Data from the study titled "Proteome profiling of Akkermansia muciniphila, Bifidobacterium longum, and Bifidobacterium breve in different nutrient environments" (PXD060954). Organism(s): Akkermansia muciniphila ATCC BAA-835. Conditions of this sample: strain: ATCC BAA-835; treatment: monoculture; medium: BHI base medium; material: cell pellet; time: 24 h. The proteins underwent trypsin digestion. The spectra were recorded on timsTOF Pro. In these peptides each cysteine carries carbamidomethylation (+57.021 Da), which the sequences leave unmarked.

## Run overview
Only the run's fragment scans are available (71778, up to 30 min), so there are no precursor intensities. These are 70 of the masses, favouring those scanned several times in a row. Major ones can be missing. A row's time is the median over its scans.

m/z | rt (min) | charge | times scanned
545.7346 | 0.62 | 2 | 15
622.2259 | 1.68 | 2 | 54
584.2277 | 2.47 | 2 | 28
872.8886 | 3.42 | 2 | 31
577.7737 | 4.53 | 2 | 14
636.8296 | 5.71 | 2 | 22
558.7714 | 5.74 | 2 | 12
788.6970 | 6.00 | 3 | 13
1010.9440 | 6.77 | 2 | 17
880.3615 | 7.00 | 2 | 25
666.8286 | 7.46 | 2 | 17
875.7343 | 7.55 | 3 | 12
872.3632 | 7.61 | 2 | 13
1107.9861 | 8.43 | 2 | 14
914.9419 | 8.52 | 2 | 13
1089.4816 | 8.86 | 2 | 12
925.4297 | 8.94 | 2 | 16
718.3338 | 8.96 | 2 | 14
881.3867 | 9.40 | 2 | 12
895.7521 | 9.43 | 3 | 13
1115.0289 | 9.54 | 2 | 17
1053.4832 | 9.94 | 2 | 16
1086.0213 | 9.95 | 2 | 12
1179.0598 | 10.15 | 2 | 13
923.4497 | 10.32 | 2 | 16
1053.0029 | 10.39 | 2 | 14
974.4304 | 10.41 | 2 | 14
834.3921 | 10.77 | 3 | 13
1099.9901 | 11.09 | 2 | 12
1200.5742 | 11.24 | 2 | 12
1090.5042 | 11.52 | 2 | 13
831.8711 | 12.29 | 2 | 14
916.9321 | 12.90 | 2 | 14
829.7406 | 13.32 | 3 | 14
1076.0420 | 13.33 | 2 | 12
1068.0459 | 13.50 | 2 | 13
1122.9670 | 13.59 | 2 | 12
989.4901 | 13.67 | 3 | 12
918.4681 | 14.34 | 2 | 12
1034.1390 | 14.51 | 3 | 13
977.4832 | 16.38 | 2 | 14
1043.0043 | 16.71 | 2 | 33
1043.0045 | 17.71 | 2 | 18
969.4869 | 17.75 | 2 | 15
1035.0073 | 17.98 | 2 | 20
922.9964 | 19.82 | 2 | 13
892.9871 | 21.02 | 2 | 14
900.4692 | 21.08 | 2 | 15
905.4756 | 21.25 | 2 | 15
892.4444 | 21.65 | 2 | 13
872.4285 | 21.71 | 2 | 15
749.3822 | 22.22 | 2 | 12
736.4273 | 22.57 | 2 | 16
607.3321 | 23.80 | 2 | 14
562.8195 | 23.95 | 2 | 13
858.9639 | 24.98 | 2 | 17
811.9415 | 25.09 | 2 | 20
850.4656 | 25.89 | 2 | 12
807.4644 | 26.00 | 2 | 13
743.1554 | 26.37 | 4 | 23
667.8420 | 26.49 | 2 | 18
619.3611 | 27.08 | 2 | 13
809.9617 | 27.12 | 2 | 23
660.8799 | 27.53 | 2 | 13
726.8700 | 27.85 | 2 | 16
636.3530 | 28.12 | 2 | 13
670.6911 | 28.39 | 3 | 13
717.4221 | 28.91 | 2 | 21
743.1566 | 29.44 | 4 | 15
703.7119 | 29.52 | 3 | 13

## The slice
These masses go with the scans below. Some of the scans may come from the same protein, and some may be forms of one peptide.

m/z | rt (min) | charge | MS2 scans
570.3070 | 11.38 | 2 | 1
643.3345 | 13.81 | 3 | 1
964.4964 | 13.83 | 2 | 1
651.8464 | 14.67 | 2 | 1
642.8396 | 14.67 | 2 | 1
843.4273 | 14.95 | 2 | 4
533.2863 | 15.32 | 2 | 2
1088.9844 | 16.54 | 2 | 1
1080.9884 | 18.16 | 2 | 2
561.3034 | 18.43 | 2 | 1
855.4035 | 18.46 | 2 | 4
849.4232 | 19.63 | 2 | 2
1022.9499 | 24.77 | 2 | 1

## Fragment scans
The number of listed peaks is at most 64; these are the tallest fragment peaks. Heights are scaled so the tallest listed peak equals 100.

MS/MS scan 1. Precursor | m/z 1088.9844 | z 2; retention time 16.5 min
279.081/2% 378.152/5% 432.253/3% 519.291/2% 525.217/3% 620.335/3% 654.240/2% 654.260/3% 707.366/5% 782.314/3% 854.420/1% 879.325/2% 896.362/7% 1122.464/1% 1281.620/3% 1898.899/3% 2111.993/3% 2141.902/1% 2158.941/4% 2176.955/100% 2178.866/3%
Possible identities:
* M(+15.99)MVFEQNPESNFSTSGTVR [50%]
* MM(+15.99)VFEQNPESNFSTSGTVR [50%]
Same sequence; the site is what is uncertain.
From: Lipoprotein (Amuc_1622, B2ULZ8)
Annotated peaks (best match):
432.253 y_4
519.291 y_5
620.335 y_6
707.366 y_7
854.420 y_8
1281.620 y_12
1898.899 y_17
279.081 b_2
378.152 b_3
525.217 b_4
654.260 b_5
782.314 b_6
896.362 b_7
1122.464 b_9
879.325 b_7-NH3
2176.955 precursor

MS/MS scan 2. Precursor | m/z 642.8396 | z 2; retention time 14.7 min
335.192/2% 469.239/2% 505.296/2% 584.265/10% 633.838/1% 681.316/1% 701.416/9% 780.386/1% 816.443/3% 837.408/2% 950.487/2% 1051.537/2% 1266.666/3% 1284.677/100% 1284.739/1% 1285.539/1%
Possible identities:
* QS(-18.01)SALDPVGITSK [45%]
* QSS(-18.01)ALDPVGITSK [45%]
Same sequence; the site is what is uncertain.
From: Lipoprotein (Amuc_1622, B2ULZ8)
Annotated peaks (best match):
335.192 y_3
505.296 y_5
701.416 y_7
816.443 y_8
469.239 b_5
584.265 b_6
681.316 b_7
780.386 b_8
837.408 b_9
950.487 b_10
1051.537 b_11
633.838 precursor-H2O++
1284.677 precursor

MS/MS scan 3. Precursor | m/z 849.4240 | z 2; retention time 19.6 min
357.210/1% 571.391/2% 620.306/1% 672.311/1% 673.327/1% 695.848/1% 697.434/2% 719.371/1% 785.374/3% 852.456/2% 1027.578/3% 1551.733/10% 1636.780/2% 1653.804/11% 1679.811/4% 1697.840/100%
Possible identities: unassigned

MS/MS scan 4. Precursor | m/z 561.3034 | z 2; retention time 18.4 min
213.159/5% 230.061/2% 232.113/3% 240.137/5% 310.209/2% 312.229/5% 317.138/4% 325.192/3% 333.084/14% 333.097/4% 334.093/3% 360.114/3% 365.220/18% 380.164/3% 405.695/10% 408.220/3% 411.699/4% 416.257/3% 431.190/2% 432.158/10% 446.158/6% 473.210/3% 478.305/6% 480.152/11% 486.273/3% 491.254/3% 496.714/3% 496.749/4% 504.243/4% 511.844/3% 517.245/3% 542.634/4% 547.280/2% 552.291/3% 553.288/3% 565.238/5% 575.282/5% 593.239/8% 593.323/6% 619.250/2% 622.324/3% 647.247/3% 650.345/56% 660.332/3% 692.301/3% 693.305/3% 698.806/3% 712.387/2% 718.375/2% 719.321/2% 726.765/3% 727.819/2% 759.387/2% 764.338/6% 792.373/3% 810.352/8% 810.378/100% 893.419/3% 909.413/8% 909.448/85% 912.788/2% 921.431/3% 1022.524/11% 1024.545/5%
Possible identities:
* VLVCGDLFAK [99%]
From: Lipoprotein (Amuc_1622, B2ULZ8)
Annotated peaks:
365.220 y_3
478.305 y_4
593.323 y_5
650.345 y_6
810.378 y_7
405.695 y_7++
909.448 y_8
1022.524 y_9
213.159 b_2
312.229 b_3
792.373 y_7-H2O
552.291 precursor-H2O++
333.084 CGD internal

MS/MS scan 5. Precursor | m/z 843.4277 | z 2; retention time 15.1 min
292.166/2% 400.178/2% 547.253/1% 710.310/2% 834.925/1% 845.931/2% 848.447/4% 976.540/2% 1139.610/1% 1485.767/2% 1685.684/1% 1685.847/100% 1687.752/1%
Possible identities:
* AEQAFYKPGEAVTFK [90%]
From: Lipoprotein (Amuc_1622, B2ULZ8)
Annotated peaks:
848.447 y_8
976.540 y_9
1139.610 y_10
1485.767 y_13
400.178 b_4
547.253 b_5
710.310 b_6
1685.847 precursor

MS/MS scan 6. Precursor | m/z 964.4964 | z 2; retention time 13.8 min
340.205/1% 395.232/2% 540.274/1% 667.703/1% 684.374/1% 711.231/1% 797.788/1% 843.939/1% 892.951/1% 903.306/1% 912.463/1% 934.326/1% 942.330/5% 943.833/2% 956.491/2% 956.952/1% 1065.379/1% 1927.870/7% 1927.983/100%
Possible identities:
* NKAEQAFYKPGEAVTFK [60%]
From: Lipoprotein (Amuc_1622, B2ULZ8), if the peptide is right
Annotated peaks:
395.232 y_3
1927.983 precursor

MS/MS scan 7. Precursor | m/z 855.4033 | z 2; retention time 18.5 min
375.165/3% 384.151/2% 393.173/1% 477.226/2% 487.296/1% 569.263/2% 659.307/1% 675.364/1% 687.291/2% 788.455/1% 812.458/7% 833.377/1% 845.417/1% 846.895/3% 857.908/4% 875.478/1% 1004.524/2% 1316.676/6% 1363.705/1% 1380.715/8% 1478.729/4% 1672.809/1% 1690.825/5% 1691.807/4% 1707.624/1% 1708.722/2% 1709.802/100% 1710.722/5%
Possible identities:
* CWPGN(-17.03)DGKPIDQIAR [30%]
From: Thymidylate synthase (thyA, B2UP71), if the peptide is right
Annotated peaks:
487.296 y_4
812.458 y_7
1363.705 y_13
846.895 precursor-NH3++
1709.802 precursor

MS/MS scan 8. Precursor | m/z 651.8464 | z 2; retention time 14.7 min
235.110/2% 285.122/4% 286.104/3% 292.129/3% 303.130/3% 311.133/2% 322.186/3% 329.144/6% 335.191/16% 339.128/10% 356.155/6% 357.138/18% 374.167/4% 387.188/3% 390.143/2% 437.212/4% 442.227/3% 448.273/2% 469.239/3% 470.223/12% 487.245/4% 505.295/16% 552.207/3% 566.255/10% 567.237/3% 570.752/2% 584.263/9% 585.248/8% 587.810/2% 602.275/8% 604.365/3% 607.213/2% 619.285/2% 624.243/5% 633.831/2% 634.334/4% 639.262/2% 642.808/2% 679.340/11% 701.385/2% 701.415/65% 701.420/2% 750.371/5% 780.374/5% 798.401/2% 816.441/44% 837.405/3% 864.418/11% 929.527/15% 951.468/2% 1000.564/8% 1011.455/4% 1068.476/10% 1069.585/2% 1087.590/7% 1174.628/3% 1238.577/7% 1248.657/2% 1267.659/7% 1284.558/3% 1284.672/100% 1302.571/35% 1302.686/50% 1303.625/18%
Possible identities:
* QSSALDPVGITSK [99%]
From: Lipoprotein (Amuc_1622, B2ULZ8)
Annotated peaks:
335.191 y_3
448.273 y_4
505.295 y_5
604.365 y_6
701.420 y_7
816.441 y_8
929.527 y_9
1000.564 y_10
1087.590 y_11
1174.628 y_12
587.810 y_12++
303.130 b_3
374.167 b_4
487.245 b_5
602.275 b_6
798.401 b_8
1069.585 y_11-H2O
285.122 b_3-H2O
286.104 b_3-NH3
356.155 b_4-H2O
357.138 b_4-NH3
469.239 b_5-H2O
470.223 b_5-NH3
584.263 b_6-H2O
585.248 b_6-NH3
780.374 b_8-H2O
837.405 b_9-H2O
951.468 b_10-NH3
1302.686 precursor
387.188 SALD internal
Probable co-eluting peptide: YAGM(+15.99)NAIEDFR/2 at m/z 651.79, with b_3 292.129, y_2 322.186, y_3 437.212, y_4 566.255, b_6 624.243, y_5 679.340, y_6 750.371, y_7 864.418, y_8 1011.455, y_9 1068.476

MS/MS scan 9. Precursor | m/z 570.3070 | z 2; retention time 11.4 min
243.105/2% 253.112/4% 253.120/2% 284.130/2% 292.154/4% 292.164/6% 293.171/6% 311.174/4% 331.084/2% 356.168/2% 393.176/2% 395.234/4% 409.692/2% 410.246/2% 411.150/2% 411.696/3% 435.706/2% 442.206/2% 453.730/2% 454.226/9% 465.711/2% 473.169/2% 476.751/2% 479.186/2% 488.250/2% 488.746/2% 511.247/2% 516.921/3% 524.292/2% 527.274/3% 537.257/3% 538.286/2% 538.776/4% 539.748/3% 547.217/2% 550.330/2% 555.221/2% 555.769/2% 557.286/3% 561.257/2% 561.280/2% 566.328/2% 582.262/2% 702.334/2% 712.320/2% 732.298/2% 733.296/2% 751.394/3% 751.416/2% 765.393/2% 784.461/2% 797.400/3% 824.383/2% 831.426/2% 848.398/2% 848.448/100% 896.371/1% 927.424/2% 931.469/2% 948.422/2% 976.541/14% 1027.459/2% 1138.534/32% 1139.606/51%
Possible identities:
* YKPGEAVTFK [60%]
From: Lipoprotein (Amuc_1622, B2ULZ8), if the peptide is right
Annotated peaks:
751.394 y_7
848.448 y_8
976.541 y_9
292.164 b_2
831.426 y_8-NH3
488.250 b_9-H2O++
1139.606 precursor
454.226 PGEAV internal

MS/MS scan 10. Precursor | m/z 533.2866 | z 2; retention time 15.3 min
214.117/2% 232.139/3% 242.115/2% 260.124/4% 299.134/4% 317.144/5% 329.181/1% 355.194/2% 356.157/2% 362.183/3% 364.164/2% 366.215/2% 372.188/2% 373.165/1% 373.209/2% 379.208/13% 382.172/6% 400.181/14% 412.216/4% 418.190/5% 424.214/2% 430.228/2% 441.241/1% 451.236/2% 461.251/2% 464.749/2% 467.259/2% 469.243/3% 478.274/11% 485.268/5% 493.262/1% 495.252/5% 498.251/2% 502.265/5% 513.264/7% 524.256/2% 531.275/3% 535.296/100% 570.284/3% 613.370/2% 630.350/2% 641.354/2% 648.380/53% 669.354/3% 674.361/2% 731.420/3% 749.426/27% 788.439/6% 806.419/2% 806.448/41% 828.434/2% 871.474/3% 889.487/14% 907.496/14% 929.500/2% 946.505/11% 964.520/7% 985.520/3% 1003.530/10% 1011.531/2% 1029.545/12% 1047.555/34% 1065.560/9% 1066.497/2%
Possible identities:
* TGTGTIGVFGR [99%]
From: Thymidylate synthase (thyA, B2UP71)
Annotated peaks:
232.139 y_2
379.208 y_3
478.274 y_4
535.296 y_5
648.380 y_6
749.426 y_7
806.448 y_8
907.496 y_9
964.520 y_10
260.124 b_3
317.144 b_4
418.190 b_5
531.275 b_6
362.183 y_3-NH3
461.251 y_4-NH3
731.420 y_7-H2O
366.215 y_7-H2O++
788.439 y_8-H2O
889.487 y_9-H2O
946.505 y_10-H2O
242.115 b_3-H2O
299.134 b_4-H2O
400.181 b_5-H2O
513.264 b_6-H2O
570.284 b_7-H2O
669.354 b_8-H2O
1065.560 precursor
329.181 GTIG internal
373.209 TGTI internal

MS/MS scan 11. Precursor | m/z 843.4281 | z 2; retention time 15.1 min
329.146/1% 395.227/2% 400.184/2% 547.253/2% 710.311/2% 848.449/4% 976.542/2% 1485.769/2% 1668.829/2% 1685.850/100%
The same precursor as scan 5 and at about the same time. Recurring here: that scan's b_4, b_5, b_6, y_8, y_9 and y_13.
Possible identities:
* AEQAFYKPGEAVTFK [90%]
From: Lipoprotein (Amuc_1622, B2ULZ8)
Annotated peaks:
395.227 y_3
848.449 y_8
976.542 y_9
1485.769 y_13
329.146 b_3
400.184 b_4
547.253 b_5
710.311 b_6
1685.850 precursor

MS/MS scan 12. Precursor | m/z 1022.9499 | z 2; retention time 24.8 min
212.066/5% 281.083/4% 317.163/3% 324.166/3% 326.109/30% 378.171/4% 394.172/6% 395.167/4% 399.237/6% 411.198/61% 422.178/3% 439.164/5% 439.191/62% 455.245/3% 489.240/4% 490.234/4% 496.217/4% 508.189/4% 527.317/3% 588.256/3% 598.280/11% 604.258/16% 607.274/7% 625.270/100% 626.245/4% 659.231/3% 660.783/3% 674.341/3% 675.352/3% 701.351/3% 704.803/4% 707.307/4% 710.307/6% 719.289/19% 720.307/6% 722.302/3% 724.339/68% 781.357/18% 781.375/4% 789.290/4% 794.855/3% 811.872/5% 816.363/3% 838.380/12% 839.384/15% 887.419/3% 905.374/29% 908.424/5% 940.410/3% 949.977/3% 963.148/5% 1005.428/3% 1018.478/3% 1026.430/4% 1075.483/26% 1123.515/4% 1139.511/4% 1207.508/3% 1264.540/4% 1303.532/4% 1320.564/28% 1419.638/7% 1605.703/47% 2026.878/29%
Possible identities: unknown

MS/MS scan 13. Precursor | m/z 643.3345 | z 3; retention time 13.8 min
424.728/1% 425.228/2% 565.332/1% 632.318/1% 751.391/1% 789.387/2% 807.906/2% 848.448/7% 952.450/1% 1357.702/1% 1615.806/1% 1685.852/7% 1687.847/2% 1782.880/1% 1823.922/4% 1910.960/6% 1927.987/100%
Relative to scan 11, this peptide measures about 242.14 Da heavier. The peaks in common include that scan's y_8. Shifted by that mass: scan 11's b_5 to 789.387 (b_7 here), b_6 to 952.450 (b_8 here).
Possible identities:
* NKAEQAFYKPGEAVTFK [99%]
From: Lipoprotein (Amuc_1622, B2ULZ8)
Annotated peaks:
565.332 y_5
751.391 y_7
848.448 y_8
424.728 y_8++
1357.702 y_12
807.906 y_14++
1685.852 y_15
789.387 b_7
952.450 b_8
1927.987 precursor

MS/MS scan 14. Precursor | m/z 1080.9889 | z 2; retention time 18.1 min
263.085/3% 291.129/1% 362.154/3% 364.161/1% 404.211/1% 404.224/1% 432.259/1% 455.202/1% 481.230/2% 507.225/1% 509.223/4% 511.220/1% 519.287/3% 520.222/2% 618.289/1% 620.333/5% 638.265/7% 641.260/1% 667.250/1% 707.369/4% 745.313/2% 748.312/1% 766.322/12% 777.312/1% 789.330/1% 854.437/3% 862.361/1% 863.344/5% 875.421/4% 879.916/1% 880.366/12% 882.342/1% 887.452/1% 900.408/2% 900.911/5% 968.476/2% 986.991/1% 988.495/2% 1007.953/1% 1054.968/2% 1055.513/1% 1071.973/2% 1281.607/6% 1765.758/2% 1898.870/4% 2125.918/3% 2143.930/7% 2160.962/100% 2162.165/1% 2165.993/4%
Possible identities:
* MMVFEQNPESNFSTSGTVR [99%]
From: Lipoprotein (Amuc_1622, B2ULZ8)
Annotated peaks:
432.259 y_4
519.287 y_5
620.333 y_6
707.369 y_7
854.437 y_8
968.476 y_9
1055.513 y_10
1281.607 y_12
900.408 y_16++
1898.870 y_17
263.085 b_2
362.154 b_3
509.223 b_4
638.265 b_5
766.322 b_6
880.366 b_7
748.312 b_6-H2O
862.361 b_7-H2O
863.344 b_7-NH3
481.230 a_4
1071.973 precursor-H2O++
2160.962 precursor
507.225 MVFE internal

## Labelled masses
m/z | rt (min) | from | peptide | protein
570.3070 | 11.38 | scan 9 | YKPGEAVTFK (uncertain) | Lipoprotein (B2ULZ8), if the peptide is right
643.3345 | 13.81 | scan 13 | NKAEQAFYKPGEAVTFK | Lipoprotein (B2ULZ8)
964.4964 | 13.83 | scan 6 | NKAEQAFYKPGEAVTFK (uncertain) | Lipoprotein (B2ULZ8), if the peptide is right
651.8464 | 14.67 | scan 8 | QSSALDPVGITSK | Lipoprotein (B2ULZ8)
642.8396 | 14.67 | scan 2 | QS(-18.01)SALDPVGITSK (site uncertain) | Lipoprotein (B2ULZ8)
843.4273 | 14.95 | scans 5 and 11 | AEQAFYKPGEAVTFK | Lipoprotein (B2ULZ8)
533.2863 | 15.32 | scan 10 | TGTGTIGVFGR | thyA
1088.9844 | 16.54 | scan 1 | M(+15.99)MVFEQNPESNFSTSGTVR (site uncertain) | Lipoprotein (B2ULZ8)
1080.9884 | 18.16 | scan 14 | MMVFEQNPESNFSTSGTVR | Lipoprotein (B2ULZ8)
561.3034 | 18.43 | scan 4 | VLVCGDLFAK | Lipoprotein (B2ULZ8)
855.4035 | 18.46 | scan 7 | CWPGN(-17.03)DGKPIDQIAR (only a guess) | thyA, if the peptide is right
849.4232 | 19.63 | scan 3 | unknown | -
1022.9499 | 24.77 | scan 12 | unknown | -

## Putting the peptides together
- Scans 1, 2, 4, 5, 8, 11, 13 and 14: 5 peptides of Lipoprotein (Amuc_1622, B2ULZ8). These scans cover residues 29-41, 47-63, 67-85 and 93-102 of its 202 residues. Scans 6 and 9 may belong here too.